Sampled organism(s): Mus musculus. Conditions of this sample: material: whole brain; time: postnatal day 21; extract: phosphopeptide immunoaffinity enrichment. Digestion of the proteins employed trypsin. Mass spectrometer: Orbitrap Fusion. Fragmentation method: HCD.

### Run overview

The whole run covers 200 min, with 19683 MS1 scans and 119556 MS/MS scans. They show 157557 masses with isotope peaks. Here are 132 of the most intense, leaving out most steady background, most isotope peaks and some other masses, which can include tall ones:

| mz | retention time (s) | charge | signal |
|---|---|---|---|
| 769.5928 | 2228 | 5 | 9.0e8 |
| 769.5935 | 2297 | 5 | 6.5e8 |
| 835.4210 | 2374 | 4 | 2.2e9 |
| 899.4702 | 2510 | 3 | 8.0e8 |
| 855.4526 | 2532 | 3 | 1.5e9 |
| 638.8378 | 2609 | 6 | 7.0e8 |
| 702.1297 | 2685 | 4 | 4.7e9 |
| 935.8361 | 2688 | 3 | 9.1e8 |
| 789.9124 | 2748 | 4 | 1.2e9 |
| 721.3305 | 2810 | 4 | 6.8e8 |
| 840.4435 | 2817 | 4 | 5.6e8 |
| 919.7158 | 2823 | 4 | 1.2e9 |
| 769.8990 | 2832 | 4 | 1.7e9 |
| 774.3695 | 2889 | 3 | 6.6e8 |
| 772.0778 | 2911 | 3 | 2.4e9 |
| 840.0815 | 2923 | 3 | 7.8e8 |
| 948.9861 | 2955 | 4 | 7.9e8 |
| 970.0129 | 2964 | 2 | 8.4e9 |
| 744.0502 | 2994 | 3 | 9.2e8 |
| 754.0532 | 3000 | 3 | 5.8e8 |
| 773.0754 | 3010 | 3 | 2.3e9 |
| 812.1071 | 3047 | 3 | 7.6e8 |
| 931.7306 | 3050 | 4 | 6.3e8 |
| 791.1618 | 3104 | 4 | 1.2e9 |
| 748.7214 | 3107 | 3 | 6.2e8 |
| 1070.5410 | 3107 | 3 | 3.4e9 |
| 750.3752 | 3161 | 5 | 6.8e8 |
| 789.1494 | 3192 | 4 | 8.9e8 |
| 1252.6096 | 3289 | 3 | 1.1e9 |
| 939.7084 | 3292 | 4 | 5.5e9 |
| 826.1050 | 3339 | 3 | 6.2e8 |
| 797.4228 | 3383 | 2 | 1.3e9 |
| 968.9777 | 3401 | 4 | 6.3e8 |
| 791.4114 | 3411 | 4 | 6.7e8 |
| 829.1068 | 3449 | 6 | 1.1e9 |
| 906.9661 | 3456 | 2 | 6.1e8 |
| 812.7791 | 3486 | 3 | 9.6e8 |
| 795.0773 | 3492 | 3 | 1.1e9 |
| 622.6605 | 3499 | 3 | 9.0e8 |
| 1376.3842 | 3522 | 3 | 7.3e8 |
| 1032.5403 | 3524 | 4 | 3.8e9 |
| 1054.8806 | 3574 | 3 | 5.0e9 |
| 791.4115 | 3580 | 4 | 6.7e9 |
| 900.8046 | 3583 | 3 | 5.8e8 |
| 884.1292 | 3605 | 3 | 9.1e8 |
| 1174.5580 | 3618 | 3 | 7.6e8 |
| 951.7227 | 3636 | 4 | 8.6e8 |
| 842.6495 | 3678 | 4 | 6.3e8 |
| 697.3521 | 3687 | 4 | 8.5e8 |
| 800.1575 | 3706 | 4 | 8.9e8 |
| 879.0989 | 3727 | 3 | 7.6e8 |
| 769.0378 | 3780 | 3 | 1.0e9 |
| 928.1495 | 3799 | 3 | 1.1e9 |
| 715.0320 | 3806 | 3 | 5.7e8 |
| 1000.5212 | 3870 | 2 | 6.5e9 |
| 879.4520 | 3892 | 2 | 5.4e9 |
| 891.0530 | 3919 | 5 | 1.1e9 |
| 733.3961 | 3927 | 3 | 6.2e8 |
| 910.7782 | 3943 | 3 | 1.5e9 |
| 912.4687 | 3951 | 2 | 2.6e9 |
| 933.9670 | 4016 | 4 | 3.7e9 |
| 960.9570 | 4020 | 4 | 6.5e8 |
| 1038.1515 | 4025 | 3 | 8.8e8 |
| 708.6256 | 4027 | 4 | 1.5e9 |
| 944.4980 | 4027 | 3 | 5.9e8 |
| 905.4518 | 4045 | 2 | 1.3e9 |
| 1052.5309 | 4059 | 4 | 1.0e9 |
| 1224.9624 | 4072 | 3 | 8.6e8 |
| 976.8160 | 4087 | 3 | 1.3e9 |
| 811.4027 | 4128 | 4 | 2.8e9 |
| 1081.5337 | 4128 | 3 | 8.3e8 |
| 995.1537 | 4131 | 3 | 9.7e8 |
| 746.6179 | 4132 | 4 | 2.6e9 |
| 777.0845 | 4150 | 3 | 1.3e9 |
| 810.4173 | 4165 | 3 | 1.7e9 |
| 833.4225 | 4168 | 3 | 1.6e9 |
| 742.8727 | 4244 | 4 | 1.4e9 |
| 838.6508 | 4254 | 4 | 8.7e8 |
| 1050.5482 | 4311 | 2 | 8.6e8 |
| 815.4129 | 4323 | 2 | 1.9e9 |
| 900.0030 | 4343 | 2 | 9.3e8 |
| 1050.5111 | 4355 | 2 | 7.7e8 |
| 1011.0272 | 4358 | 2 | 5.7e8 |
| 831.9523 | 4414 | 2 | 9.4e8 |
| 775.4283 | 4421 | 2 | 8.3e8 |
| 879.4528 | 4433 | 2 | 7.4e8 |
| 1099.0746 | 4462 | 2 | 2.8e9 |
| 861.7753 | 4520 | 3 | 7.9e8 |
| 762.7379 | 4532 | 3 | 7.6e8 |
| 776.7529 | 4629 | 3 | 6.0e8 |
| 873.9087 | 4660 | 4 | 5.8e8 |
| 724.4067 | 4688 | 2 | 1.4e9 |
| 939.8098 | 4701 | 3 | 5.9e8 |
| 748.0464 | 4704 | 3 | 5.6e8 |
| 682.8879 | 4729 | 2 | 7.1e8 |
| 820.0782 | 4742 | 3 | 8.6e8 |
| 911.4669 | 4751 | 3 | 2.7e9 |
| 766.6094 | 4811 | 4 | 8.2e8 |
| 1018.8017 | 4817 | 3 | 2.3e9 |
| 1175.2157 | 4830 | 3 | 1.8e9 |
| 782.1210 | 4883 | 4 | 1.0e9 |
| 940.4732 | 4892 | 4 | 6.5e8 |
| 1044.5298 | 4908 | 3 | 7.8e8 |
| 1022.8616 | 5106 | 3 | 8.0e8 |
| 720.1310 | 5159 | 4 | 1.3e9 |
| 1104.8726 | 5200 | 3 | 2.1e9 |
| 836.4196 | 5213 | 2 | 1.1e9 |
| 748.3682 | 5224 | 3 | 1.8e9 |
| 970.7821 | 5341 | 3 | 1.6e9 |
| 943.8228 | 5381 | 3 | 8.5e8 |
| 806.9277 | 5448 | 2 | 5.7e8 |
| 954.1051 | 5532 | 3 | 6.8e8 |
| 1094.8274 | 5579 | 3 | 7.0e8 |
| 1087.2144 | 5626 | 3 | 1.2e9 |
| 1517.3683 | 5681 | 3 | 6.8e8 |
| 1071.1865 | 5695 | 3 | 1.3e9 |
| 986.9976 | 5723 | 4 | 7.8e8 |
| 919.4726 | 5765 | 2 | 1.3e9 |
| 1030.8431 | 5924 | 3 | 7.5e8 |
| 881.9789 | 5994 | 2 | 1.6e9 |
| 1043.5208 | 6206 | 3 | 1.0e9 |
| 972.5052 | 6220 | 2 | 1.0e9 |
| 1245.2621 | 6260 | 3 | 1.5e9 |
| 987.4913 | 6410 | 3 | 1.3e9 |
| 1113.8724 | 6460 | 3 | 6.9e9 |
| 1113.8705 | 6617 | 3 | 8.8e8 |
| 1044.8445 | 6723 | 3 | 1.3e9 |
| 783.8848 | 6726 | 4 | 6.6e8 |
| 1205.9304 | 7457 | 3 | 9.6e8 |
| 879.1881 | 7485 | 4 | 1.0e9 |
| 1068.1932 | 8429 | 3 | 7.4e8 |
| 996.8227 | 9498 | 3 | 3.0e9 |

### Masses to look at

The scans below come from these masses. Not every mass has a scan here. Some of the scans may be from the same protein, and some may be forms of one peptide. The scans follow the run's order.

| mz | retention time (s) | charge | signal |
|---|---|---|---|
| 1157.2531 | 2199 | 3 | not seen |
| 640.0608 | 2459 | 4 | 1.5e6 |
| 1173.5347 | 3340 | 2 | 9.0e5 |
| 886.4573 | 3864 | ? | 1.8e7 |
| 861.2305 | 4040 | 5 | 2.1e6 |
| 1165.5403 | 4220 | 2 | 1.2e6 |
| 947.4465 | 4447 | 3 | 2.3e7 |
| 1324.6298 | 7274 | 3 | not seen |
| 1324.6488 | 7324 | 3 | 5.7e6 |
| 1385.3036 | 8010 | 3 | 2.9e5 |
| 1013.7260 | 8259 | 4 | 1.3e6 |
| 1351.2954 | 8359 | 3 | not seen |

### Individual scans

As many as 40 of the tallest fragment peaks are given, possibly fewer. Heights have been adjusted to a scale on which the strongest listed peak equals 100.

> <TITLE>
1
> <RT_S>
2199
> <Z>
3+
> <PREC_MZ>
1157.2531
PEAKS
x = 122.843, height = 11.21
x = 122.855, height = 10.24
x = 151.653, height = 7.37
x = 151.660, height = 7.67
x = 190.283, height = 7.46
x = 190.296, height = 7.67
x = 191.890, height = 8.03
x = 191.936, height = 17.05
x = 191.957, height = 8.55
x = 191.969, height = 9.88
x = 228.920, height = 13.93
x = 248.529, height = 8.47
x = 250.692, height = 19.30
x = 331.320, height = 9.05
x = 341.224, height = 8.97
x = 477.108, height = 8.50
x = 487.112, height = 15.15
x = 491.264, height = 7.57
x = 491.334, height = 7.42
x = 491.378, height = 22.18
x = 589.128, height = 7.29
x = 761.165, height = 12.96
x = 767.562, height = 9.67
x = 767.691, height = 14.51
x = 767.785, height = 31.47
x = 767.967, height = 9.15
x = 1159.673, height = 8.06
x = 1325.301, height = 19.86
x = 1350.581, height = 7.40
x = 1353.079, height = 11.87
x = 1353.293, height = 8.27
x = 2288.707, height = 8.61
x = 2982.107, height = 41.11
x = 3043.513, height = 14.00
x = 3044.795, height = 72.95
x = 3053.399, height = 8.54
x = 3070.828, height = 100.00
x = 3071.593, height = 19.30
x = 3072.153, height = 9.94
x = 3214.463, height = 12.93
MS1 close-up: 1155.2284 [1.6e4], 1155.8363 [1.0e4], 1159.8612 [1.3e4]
ID: unknown

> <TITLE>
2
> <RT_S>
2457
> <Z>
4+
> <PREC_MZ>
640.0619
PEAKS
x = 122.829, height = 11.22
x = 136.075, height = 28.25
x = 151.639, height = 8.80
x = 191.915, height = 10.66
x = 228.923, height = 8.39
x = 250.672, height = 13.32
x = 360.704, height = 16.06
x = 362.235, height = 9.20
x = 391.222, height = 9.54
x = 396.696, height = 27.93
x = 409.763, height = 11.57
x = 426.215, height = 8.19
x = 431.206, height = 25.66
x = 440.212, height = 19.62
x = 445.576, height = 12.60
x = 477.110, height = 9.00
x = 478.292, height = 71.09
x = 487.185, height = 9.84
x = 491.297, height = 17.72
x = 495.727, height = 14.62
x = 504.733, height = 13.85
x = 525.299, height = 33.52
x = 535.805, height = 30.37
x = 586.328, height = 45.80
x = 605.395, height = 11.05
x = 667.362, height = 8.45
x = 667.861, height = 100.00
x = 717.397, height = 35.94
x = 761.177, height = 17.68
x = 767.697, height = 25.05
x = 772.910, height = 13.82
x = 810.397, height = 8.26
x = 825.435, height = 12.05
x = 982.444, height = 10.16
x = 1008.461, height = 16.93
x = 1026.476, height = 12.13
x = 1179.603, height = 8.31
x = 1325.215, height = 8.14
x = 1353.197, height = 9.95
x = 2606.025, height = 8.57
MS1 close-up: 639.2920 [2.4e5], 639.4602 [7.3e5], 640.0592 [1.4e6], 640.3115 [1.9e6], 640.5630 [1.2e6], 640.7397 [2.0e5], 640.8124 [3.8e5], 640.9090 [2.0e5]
ID: [+304.2071]-GYTS[+79.9663]DSEVYTDHGRPGK[+304.2071]
Confidence in the match: weak
Competing matches: [+304.2071]-GYT[+79.9663]SDSEVYTDHGRPGK[+304.2071] (weak)
Fragment assignments under the best match:
mz,ion
136.075,Imm-Y
362.235,b1
391.222,y8+++
409.763,y5++
445.576,y9+++
478.292,y6++
525.299,b2
535.805,y7++
586.328,y8++
605.395,y3
667.861,y9++
717.397,y10++
772.910,y11-H2O++
810.397,b5-H3PO4
825.435,y12++
1008.461,y15-NH3++
1026.476,b7-H3PO4

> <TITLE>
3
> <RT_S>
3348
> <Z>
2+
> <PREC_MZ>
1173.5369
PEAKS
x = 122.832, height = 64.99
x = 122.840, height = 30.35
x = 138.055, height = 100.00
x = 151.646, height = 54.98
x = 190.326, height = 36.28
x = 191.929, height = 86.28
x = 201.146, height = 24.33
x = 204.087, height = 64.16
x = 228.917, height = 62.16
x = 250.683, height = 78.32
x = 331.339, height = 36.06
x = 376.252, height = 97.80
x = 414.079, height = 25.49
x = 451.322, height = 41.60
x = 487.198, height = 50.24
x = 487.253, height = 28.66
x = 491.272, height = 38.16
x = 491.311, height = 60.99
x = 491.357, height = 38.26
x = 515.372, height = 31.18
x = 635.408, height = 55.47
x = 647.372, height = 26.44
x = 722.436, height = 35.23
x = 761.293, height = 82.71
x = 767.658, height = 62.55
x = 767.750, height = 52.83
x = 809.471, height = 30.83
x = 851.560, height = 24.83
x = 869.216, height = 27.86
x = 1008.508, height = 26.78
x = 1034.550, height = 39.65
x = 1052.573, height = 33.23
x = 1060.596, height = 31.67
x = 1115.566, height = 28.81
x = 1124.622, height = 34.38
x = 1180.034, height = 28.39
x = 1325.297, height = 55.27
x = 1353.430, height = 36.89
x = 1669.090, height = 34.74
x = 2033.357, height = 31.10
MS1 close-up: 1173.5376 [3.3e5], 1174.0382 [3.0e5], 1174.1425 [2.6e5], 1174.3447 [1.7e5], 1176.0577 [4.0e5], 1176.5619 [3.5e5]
ID: [+304.2071]-APSSSS[+79.9663]PGS[+79.9663]PM[+15.9949]ASSPSK[+304.2071]
Confidence in the match: very weak
Competing matches: [+304.2071]-APSSS[+79.9663]SPGS[+79.9663]PM[+15.9949]ASSPSK[+304.2071] (very weak); [+304.2071]-APSSS[+79.9663]S[+79.9663]PGSPM[+15.9949]ASSPSK[+304.2071] (very weak)
Fragment assignments under the best match:
mz,ion
376.252,b1
451.322,y1
635.408,y3
647.372,b4
722.436,y4
809.471,y5
1060.596,y8-CH4SO

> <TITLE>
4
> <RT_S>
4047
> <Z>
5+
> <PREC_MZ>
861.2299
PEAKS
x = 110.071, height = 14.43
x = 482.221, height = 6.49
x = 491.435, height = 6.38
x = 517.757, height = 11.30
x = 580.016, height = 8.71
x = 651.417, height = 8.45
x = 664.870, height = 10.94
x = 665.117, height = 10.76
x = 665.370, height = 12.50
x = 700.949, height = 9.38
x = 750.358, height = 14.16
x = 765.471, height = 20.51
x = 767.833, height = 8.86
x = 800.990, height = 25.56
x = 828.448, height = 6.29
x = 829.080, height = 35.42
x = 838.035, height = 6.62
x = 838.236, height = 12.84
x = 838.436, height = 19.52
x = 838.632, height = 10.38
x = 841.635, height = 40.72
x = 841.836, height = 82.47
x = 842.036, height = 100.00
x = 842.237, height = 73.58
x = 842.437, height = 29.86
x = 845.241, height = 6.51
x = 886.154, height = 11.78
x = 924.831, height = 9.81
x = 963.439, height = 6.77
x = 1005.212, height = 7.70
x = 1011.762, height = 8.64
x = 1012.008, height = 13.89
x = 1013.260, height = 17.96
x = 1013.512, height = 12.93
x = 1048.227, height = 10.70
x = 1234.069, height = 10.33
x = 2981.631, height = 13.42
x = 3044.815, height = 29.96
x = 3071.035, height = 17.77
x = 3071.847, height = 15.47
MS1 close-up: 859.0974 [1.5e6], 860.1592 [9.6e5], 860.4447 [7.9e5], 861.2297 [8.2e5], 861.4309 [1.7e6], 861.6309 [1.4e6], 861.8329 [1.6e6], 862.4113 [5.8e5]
ID: [+304.2071]-NSEDS[+79.9663]GSVEEIDYRPGTSQEHAEVAVRPSVIQK[+304.2071]
Confidence in the match: moderate
Competing matches: [+304.2071]-NSEDSGS[+79.9663]VEEIDYRPGTSQEHAEVAVRPSVIQK[+304.2071] (very weak)
Fragment assignments under the best match:
mz,ion
110.071,Imm-H
580.016,y13+++
651.417,y9++
700.949,y10++
750.358,b4
765.471,y11++
800.990,y12++
841.635,parent-H3PO4^5
841.836,parent-H3PO4^5 iso1
842.036,parent-H3PO4^5 iso2
842.237,parent-H3PO4^5 iso3
886.154,y21+++
963.439,b7-H3PO4
1005.212,y24+++
1048.227,y25+++
1234.069,b20-H3PO4++

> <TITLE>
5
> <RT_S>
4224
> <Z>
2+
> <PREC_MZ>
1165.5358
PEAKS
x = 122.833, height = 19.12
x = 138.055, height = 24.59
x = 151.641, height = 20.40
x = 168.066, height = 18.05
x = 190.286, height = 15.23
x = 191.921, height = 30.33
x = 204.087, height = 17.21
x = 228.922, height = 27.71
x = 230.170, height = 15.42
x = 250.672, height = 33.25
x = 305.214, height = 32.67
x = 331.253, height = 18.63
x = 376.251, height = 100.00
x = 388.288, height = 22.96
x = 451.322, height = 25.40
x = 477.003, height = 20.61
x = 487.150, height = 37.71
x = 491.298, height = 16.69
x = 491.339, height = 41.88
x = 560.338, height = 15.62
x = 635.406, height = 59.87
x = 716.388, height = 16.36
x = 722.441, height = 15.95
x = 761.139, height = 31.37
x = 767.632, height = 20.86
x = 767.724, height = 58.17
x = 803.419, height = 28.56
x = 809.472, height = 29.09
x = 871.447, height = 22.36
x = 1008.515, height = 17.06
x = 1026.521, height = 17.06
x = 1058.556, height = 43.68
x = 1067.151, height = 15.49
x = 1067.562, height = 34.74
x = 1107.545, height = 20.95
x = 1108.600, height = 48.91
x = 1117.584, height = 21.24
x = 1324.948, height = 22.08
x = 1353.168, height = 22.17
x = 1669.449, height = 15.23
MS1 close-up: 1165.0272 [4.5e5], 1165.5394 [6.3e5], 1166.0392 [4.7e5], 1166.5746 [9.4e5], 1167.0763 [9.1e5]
ID: [+304.2071]-APSSSS[+79.9663]PGS[+79.9663]PMASSPSK[+304.2071]
Confidence in the match: weak
Competing matches: [+304.2071]-APSSS[+79.9663]SPGS[+79.9663]PMASSPSK[+304.2071] (very weak); [+304.2071]-APSS[+79.9663]SSPGS[+79.9663]PMASSPSK[+304.2071] (very weak)
Fragment assignments under the best match:
mz,ion
305.214,tag ion
376.251,b1
451.322,y1
560.338,b3
635.406,y3
716.388,b5-H2O
722.441,y4
803.419,b6-H3PO4
809.472,y5
1108.600,y8

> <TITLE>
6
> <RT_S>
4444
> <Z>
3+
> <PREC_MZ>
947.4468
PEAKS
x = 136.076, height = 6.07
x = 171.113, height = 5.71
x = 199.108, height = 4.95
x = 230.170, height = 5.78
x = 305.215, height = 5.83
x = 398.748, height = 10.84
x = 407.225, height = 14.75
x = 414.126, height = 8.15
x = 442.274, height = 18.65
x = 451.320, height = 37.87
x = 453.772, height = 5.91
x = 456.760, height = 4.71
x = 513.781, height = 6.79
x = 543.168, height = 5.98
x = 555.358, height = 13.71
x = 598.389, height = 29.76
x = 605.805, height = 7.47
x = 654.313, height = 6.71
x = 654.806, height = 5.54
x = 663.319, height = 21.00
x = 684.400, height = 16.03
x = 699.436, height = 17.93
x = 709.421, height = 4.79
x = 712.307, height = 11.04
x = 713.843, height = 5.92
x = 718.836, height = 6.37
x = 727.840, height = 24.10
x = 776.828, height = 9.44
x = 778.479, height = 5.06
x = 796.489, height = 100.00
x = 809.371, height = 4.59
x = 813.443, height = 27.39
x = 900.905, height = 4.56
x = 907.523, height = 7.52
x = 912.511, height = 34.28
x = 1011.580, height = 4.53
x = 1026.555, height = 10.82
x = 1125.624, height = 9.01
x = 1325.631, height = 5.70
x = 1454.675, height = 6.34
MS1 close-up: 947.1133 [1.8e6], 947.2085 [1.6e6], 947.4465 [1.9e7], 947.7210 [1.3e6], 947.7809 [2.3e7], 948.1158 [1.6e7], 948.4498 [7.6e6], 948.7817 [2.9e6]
ID: [+304.2071]-HLEEVNS[+79.9663]DDEYGGSQPTFK[+304.2071]
Confidence in the match: very strong
Fragment assignments:
mz,ion
136.076,Imm-Y
171.113,int PT-CO
199.108,int PT
305.215,tag ion
398.748,y4++
407.225,b4++
442.274,b1
451.320,y1
453.772,y5-H2O++
456.760,b5++
513.781,b6++
555.358,b2
598.389,y2
605.805,b8-H3PO4++
663.319,b9-H3PO4++
684.400,b3
699.436,y3
712.307,b9++
727.840,b10-H3PO4++
776.828,b10++
778.479,y4-H2O
796.489,y4
809.371,b11-H3PO4++
813.443,b4
907.523,y5-NH3
912.511,b5
1011.580,y6
1026.555,b6
1125.624,y8
1325.631,b9-H3PO4
1454.675,b10-H3PO4

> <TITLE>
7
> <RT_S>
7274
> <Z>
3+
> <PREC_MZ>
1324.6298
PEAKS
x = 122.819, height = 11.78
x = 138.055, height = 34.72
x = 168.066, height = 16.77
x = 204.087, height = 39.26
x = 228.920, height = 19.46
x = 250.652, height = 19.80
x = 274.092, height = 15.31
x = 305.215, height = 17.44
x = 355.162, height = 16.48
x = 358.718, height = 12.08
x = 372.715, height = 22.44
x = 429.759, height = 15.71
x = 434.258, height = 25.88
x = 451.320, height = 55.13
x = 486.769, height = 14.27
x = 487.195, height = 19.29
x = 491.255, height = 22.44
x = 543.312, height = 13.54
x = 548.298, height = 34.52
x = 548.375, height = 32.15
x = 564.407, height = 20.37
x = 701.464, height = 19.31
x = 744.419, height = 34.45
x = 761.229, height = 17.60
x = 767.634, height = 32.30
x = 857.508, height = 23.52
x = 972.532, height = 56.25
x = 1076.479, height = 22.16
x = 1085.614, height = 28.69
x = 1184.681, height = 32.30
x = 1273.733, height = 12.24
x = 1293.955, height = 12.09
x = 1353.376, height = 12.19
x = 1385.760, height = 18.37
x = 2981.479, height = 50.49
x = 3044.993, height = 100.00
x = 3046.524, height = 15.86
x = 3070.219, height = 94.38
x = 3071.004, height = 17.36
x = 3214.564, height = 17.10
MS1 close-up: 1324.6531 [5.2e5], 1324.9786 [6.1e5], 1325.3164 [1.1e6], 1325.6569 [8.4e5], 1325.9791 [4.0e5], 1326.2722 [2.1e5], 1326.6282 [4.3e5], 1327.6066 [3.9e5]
ID: [+304.2071]-ENPVLDIVSNPEQSAVEQGDS[+79.9663]NSSFNEHLK[+304.2071]
Confidence in the match: very weak
Competing matches: [+304.2071]-ENPVLDIVSNPEQSAVEQGDSNSS[+79.9663]FNEHLK[+304.2071] (very weak); [+304.2071]-ENPVLDIVSNPEQSAVEQGDSNS[+79.9663]SFNEHLK[+304.2071] (very weak); [+304.2071]-ENPVLDIVSNPEQS[+79.9663]AVEQGDSNSSFNEHLK[+304.2071] (very weak)
Fragment assignments under the best match:
mz,ion
305.215,tag ion
355.162,int PEQ
434.258,b1
451.320,y1
548.298,b2
564.407,y2
701.464,y3
744.419,b4
857.508,b5
972.532,b6
1085.614,b7
1184.681,b8
1385.760,b10

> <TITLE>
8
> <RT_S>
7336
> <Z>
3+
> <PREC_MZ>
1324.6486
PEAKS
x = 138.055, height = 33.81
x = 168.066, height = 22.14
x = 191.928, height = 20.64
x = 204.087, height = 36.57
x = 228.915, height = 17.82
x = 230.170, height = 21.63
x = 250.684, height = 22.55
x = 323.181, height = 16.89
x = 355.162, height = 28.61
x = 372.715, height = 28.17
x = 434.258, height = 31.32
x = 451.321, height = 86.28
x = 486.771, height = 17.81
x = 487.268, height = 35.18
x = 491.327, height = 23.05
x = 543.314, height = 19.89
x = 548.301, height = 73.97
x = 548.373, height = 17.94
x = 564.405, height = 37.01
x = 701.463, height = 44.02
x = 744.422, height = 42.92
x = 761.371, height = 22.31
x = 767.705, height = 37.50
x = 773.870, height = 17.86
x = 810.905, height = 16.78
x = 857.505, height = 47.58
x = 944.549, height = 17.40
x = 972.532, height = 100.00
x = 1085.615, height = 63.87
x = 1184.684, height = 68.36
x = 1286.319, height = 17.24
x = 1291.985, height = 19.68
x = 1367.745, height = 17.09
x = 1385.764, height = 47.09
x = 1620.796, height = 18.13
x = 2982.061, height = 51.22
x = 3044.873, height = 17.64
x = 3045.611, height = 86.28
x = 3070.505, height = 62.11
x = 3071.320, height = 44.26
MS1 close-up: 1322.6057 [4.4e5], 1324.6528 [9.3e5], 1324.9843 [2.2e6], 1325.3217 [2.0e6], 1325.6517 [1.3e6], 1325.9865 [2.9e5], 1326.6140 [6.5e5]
ID: [+304.2071]-ENPVLDIVSNPEQSAVEQGDS[+79.9663]NSSFNEHLK[+304.2071]
Confidence in the match: very weak
Competing matches: [+304.2071]-ENPVLDIVSNPEQSAVEQGDSNSS[+79.9663]FNEHLK[+304.2071] (very weak); [+304.2071]-ENPVLDIVSNPEQSAVEQGDSNS[+79.9663]SFNEHLK[+304.2071] (very weak)
Fragment assignments under the best match:
mz,ion
355.162,int PEQ
434.258,b1
451.321,y1
548.301,b2
564.405,y2
701.463,y3
744.422,b4
773.870,y10++
810.905,y12-H3PO4++
857.505,b5
944.549,y5
972.532,b6
1085.615,b7
1184.684,b8
1291.985,parent-H3PO4+++
1367.745,b10-H2O
1385.764,b10
1620.796,y12-H3PO4

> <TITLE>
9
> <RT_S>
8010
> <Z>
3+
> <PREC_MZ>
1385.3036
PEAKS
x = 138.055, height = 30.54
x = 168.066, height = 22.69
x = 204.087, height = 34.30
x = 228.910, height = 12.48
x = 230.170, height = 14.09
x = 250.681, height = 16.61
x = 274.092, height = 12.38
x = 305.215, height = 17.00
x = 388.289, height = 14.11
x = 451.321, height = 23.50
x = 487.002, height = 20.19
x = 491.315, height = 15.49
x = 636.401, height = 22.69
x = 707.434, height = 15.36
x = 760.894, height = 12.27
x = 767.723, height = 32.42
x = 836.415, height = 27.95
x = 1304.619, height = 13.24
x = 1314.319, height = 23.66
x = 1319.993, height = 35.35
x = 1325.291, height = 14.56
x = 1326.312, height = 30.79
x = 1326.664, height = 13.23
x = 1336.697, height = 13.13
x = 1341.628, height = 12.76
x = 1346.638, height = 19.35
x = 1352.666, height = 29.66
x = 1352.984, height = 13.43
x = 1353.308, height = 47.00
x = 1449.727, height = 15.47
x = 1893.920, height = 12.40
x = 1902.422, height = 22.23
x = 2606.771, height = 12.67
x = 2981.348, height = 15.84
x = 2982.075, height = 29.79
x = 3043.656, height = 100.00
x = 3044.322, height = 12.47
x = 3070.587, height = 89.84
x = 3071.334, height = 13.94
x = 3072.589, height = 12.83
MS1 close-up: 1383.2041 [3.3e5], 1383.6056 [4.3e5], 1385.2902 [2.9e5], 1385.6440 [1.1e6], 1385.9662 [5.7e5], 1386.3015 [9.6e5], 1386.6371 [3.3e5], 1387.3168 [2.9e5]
ID: unidentified

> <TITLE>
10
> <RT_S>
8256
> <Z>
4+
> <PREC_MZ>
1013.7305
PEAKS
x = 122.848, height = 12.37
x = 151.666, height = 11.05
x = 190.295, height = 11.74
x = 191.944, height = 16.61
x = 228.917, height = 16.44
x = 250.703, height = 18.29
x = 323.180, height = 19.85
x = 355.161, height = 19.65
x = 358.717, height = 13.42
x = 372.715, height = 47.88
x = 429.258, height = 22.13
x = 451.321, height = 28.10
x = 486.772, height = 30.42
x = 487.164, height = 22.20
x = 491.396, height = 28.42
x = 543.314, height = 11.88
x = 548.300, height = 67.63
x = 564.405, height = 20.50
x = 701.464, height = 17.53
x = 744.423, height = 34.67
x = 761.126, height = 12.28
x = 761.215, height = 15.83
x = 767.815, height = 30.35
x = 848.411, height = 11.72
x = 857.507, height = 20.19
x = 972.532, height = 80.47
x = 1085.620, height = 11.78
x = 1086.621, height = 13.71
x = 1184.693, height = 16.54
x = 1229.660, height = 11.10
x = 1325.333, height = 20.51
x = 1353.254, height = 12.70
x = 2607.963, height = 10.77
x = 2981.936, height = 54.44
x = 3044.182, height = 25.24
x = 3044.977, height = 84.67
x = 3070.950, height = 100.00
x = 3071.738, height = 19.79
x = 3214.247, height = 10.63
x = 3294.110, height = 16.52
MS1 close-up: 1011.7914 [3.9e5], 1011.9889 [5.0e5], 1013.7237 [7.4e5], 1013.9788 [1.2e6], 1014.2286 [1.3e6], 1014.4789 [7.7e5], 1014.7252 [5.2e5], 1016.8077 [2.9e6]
ID: [+304.2071]-ENPVLDIVSNPEQS[+79.9663]AVEQGDS[+79.9663]NSSFNEHLK[+304.2071]
Confidence in the match: very weak
Competing matches: [+304.2071]-ENPVLDIVSNPEQS[+79.9663]AVEQGDSNS[+79.9663]SFNEHLK[+304.2071] (very weak); [+304.2071]-ENPVLDIVS[+79.9663]NPEQS[+79.9663]AVEQGDSNSSFNEHLK[+304.2071] (very weak); [+304.2071]-ENPVLDIVSNPEQSAVEQGDS[+79.9663]NSS[+79.9663]FNEHLK[+304.2071] (very weak)
Fragment assignments under the best match:
mz,ion
355.161,int PEQ
451.321,y1
548.300,b2
564.405,y2
701.464,y3
744.423,b4
857.507,b5
972.532,b6
1085.620,b7
1086.621,b7 iso1
1184.693,b8

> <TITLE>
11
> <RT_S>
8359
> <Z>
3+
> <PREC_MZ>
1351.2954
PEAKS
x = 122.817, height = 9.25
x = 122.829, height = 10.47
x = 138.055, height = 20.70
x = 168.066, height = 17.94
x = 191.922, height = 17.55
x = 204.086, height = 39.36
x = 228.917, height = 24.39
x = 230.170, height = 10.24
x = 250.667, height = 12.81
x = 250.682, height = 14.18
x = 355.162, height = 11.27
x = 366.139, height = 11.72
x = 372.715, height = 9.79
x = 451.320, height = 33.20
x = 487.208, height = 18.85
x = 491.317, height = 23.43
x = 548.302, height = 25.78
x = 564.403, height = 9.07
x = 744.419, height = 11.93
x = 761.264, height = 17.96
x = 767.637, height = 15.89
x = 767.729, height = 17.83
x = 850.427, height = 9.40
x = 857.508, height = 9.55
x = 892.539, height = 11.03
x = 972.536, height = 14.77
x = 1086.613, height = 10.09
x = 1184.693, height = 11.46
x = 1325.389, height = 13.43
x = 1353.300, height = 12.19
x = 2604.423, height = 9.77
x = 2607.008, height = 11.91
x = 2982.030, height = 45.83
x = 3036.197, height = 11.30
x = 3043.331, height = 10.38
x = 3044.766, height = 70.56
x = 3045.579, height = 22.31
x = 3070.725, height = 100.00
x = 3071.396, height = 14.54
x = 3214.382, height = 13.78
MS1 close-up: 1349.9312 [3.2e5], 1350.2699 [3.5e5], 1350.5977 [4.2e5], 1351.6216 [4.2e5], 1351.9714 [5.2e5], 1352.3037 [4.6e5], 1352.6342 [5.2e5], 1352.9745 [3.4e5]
ID: [+304.2071]-ENPVLDIVS[+79.9663]NPEQSAVEQGDS[+79.9663]NSSFNEHLK[+304.2071]
Confidence in the match: very weak
Competing matches: [+304.2071]-ENPVLDIVS[+79.9663]NPEQSAVEQGDSNSS[+79.9663]FNEHLK[+304.2071] (very weak); [+304.2071]-ENPVLDIVS[+79.9663]NPEQSAVEQGDSNS[+79.9663]SFNEHLK[+304.2071] (very weak); [+304.2071]-ENPVLDIVS[+79.9663]NPEQS[+79.9663]AVEQGDSNSSFNEHLK[+304.2071] (very weak)
Fragment assignments under the best match:
mz,ion
451.320,y1
548.302,b2
564.403,y2
744.419,b4
857.508,b5
972.536,b6
1184.693,b8

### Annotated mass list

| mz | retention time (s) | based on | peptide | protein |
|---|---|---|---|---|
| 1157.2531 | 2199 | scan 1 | unknown | - |
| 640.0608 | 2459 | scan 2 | [+304.2071]-GYTS[+79.9663]DSEVYTDHGRPGK[+304.2071] (site uncertain) | Gbf1 |
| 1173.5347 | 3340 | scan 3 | [+304.2071]-APSSSS[+79.9663]PGS[+79.9663]PM[+15.9949]ASSPSK[+304.2071] (site uncertain) | Gbf1 |
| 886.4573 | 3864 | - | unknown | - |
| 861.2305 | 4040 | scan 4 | [+304.2071]-NSEDS[+79.9663]GSVEEIDYRPGTSQEHAEVAVRPSVIQK[+304.2071] (site uncertain) | Zdbf2 |
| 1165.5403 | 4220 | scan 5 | [+304.2071]-APSSSS[+79.9663]PGS[+79.9663]PMASSPSK[+304.2071] (site uncertain) | Gbf1 |
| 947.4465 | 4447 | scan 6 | [+304.2071]-HLEEVNS[+79.9663]DDEYGGSQPTFK[+304.2071] | Zdbf2 |
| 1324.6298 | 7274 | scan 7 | [+304.2071]-ENPVLDIVSNPEQSAVEQGDS[+79.9663]NSSFNEHLK[+304.2071] (site uncertain) | Tp53bp1 |
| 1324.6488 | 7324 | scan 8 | [+304.2071]-ENPVLDIVSNPEQSAVEQGDS[+79.9663]NSSFNEHLK[+304.2071] (site uncertain) | Tp53bp1 |
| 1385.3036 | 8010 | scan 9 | unknown | - |
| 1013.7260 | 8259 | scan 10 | [+304.2071]-ENPVLDIVSNPEQS[+79.9663]AVEQGDS[+79.9663]NSSFNEHLK[+304.2071] (only a guess) | Tp53bp1, if the peptide is right |
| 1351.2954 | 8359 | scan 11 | [+304.2071]-ENPVLDIVS[+79.9663]NPEQSAVEQGDS[+79.9663]NSSFNEHLK[+304.2071] (only a guess) | Tp53bp1, if the peptide is right |

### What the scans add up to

- Scans 2, 3 and 5: 2 peptides of Golgi-specific brefeldin A-resistance guanine nucleotide exchange factor 1 (Gbf1, Q6DFZ1). These scans cover residues 1315-1331 and 1778-1794 of its 1861 residues.
- Scans 4 and 6: 2 peptides of DBF4-type zinc finger-containing protein 2 homolog (Zdbf2, Q5SS00). These scans cover residues 104-136 and 999-1017 of its 2493 residues.